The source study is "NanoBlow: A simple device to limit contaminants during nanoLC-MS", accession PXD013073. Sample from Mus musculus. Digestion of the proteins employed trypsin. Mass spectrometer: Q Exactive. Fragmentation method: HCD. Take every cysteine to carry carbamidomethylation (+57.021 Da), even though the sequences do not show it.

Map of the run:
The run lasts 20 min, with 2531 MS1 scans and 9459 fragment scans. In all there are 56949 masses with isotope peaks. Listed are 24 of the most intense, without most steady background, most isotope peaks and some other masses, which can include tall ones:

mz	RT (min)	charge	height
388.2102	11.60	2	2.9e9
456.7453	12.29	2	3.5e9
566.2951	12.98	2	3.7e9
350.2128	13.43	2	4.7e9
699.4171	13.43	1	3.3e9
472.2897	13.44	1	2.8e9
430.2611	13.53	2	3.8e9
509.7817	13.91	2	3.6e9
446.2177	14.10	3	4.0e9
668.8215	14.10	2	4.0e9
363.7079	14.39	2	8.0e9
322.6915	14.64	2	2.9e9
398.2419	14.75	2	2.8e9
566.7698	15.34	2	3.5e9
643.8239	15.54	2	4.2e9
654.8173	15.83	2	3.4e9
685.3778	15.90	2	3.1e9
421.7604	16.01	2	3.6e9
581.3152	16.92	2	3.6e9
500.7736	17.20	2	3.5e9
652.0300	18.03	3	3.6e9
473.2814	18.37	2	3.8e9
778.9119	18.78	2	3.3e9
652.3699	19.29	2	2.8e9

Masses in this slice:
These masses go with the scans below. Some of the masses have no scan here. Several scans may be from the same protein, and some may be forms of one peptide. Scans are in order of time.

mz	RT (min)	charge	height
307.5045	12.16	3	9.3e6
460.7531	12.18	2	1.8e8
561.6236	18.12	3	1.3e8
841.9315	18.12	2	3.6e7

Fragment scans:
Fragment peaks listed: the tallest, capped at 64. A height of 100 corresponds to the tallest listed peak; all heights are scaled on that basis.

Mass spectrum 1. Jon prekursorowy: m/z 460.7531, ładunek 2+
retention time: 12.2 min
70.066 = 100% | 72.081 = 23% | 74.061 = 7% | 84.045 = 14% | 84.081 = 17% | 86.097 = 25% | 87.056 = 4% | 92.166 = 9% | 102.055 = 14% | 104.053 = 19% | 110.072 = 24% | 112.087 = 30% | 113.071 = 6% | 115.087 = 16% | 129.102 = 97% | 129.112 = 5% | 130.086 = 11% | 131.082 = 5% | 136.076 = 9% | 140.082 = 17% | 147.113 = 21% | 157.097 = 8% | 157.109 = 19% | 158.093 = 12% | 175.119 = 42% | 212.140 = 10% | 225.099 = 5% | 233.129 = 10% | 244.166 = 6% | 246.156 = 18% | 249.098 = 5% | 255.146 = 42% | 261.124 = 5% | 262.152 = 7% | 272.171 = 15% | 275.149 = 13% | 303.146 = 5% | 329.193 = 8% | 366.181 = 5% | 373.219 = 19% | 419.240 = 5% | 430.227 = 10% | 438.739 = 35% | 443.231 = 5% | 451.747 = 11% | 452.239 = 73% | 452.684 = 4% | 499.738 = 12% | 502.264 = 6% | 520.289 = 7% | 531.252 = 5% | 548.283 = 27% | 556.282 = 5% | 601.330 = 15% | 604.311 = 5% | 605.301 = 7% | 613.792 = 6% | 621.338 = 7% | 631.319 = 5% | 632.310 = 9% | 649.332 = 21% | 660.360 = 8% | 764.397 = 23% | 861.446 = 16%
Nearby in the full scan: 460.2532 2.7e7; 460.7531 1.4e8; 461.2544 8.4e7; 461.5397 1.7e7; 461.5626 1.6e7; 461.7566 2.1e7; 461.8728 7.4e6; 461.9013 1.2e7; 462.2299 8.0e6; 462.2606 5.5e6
Top candidate: RYVETPR 0.99
Source protein: Neurofilament light polypeptide (Nefl, P08551)
Peak identities: immonium P 70.066 | immonium V 72.081 | immonium T 74.061 | immonium E-H2O 84.045 | immonium E 102.055 | immonium R-NH3 112.087 | a_1+ 129.112 | immonium Y 136.076 | y_1-H2O+ 157.109 | y_1-NH3+ 158.093 | y_1+ 175.119 | y_2-NH3+ 255.146 | y_2+ 272.171 | b_2-NH3+ 303.146 | y_3+ 373.219 | b_3+ 419.240 | precursor-H2O++ 451.747 | precursor-NH3++ 452.239 | y_4+ 502.264 | a_4+ 520.289 | b_4-NH3+ 531.252 | b_4+ 548.283 | y_5+ 601.330 | a_5+ 621.338 | b_5-H2O+ 631.319 | b_5-NH3+ 632.310 | b_5+ 649.332 | y_6+ 764.397

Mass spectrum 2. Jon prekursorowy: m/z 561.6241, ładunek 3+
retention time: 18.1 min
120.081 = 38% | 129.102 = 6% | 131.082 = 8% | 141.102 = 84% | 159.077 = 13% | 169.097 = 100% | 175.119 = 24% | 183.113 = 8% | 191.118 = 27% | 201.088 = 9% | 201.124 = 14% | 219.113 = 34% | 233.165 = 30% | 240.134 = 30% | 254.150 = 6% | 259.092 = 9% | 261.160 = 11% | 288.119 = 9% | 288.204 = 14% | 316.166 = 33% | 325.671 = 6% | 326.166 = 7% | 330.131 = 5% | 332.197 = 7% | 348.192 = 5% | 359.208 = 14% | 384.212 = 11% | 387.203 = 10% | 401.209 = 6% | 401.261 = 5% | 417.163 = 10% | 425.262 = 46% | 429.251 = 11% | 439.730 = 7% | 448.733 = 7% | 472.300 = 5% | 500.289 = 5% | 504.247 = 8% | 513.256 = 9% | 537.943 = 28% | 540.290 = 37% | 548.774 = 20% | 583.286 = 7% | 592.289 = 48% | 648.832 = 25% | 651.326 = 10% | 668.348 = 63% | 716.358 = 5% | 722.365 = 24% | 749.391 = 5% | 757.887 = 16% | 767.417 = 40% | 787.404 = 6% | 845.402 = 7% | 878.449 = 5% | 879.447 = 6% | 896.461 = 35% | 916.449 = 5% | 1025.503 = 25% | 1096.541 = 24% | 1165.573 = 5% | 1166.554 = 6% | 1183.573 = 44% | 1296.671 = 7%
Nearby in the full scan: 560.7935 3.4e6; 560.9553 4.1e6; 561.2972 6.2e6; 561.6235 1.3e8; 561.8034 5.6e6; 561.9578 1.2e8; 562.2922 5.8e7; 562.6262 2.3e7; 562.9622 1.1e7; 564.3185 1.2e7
Top candidate: APAFLSAEEVQDHLR 0.99
Source protein: Ketimine reductase mu-crystallin (Crym, O54983)
Peak identities: immonium F 120.081 | internal SA-CO 131.082 | a_2+ 141.102 | internal SA 159.077 | b_2+ 169.097 | y_1+ 175.119 | internal LS-H2O 183.113 | internal AF-CO 191.118 | internal AE 201.088 | internal LS 201.124 | internal AF 219.113 | internal FL-CO 233.165 | b_3+ 240.134 | internal EE 259.092 | internal FL 261.160 | internal SAE 288.119 | y_2+ 288.204 | internal PAF 316.166 | y_5-H2O++ 325.671 | y_5-NH3++ 326.166 | internal AEE 330.131 | internal AFL 332.197 | internal FLS 348.192 | a_4+ 359.208 | y_6++ 384.212 | b_4+ 387.203 | internal SAEE 417.163 | y_3+ 425.262 | internal PAFL 429.251 | y_7-H2O++ 439.730 | y_7++ 448.733 | b_5+ 500.289 | y_8-H2O++ 504.247 | y_8++ 513.256 | y_14+++ 537.943 | y_4+ 540.290 | y_9++ 548.774 | y_10-H2O++ 583.286 | y_10++ 592.289 | y_11++ 648.832 | y_5-NH3+ 651.326 | y_5+ 668.348 | y_12++ 722.365 | y_13++ 757.887 | y_6+ 767.417 | b_8+ 787.404 | y_7-H2O+ 878.449 | y_7-H2O+ isotope 879.447 | y_7+ 896.461 | b_9+ 916.449 | y_8+ 1025.503 | y_9+ 1096.541 | y_10-NH3+ 1166.554 | y_10+ 1183.573

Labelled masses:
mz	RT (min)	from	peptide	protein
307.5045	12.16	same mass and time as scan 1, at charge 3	RYVETPR	Nefl
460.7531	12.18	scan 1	RYVETPR	Nefl
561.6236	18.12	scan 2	APAFLSAEEVQDHLR	Crym
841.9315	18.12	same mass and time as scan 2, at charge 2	APAFLSAEEVQDHLR	Crym